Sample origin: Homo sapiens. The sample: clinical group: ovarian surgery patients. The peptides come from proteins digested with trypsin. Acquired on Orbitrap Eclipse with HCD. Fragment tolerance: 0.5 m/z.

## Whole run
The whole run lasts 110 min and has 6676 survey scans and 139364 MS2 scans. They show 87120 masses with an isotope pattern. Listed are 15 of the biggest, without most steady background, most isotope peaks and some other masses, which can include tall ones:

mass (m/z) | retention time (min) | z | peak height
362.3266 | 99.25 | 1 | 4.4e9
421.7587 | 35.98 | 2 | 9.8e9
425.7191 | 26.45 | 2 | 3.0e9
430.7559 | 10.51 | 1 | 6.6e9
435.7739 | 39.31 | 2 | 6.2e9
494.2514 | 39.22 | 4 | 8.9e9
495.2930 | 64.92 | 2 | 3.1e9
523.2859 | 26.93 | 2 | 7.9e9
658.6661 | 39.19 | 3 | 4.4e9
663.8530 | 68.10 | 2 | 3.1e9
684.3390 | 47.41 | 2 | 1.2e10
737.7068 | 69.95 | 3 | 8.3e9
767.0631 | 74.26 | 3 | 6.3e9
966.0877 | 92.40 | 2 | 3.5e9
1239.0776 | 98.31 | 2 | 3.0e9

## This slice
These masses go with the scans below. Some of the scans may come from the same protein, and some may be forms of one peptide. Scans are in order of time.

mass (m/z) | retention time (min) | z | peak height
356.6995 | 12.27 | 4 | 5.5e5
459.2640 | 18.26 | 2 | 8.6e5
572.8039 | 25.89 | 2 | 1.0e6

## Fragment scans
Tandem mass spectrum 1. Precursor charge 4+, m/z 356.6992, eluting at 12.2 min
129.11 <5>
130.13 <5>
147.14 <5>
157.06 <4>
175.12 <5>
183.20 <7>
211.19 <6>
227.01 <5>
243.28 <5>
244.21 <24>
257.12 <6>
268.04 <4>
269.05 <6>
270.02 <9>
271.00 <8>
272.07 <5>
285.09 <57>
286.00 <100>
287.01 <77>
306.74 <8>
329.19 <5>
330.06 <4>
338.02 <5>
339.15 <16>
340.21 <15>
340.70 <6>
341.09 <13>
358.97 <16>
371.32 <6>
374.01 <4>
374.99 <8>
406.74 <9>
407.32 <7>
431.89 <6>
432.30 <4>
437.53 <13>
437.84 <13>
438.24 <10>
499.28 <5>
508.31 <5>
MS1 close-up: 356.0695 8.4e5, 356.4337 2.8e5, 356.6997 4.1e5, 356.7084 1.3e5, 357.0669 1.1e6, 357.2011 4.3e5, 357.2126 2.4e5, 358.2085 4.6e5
Match: LNREVAESPRPR
Estimated confidence: probable, 90%
Other contenders: nothing close
Fragment assignments: 175.12 -> y1; 371.32 -> y6^2; 406.74 -> y7^2 or b7^2; 437.84 -> y11^3

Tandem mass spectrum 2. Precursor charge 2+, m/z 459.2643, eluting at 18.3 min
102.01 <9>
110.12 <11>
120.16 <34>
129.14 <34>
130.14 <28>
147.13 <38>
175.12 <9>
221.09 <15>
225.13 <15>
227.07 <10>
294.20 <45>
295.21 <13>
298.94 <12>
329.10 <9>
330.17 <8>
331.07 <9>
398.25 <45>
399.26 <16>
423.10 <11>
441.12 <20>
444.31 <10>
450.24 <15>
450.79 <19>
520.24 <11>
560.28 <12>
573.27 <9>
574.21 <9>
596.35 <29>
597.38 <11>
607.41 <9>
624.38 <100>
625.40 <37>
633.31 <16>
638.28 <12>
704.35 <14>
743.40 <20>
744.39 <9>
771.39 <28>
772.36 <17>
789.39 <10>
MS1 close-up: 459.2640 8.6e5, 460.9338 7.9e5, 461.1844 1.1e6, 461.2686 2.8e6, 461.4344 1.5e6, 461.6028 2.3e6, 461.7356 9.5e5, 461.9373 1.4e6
Match: RLQPEFK
Estimated confidence: secure, 98%
Other contenders: nothing close
Fragment assignments: 120.16 -> F immonium; 129.14 -> a1; 147.13 -> y1; 294.20 -> y2; 398.25 -> b3; 399.26 -> b3 isotope; 423.10 -> y3; 450.24 -> parent-18^2; 520.24 -> y4; 596.35 -> a5; 607.41 -> b5-17; 624.38 -> b5; 625.40 -> b5 isotope; 743.40 -> y6-18 or a6; 771.39 -> b6; 772.36 -> b6 isotope

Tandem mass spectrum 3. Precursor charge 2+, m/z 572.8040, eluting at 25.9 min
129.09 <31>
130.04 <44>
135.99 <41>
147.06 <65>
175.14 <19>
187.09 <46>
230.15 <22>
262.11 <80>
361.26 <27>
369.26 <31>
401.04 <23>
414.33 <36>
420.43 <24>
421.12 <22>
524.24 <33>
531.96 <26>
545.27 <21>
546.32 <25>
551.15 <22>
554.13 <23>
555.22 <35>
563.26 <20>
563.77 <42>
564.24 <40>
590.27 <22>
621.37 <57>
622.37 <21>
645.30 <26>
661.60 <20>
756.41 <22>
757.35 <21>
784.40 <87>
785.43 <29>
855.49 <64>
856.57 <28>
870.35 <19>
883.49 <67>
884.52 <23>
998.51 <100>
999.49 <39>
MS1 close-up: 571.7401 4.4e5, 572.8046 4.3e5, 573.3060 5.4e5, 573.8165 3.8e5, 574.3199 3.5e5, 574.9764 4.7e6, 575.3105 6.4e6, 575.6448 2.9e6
Match: RTLSYYVDK
Estimated confidence: secure, 98%
Other contenders: nothing close
Fragment assignments: 129.09 -> a1; 135.99 -> Y immonium; 147.06 -> y1; 230.15 -> a2; 262.11 -> y2; 361.26 -> y3; 524.24 -> y4; 563.77 -> parent-18^2; 621.37 -> b5; 622.37 -> b5 isotope; 756.41 -> y6-18 or a6; 784.40 -> b6; 785.43 -> b6 isotope; 870.35 -> y7-17; 883.49 -> b7; 884.52 -> b7 isotope; 998.51 -> b8; 999.49 -> b8 isotope

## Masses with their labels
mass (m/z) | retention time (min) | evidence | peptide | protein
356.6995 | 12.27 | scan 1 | LNREVAESPRPR | PHLDB1
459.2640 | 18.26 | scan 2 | RLQPEFK | RIGI
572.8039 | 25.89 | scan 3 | RTLSYYVDK | PHLDB1

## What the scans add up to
- Scans 1 and 3: 2 peptides of Pleckstrin homology-like domain family B member 1 (PHLDB1, Q86UU1). These scans cover residues 482-493 and 1285-1293 of its 1377 residues.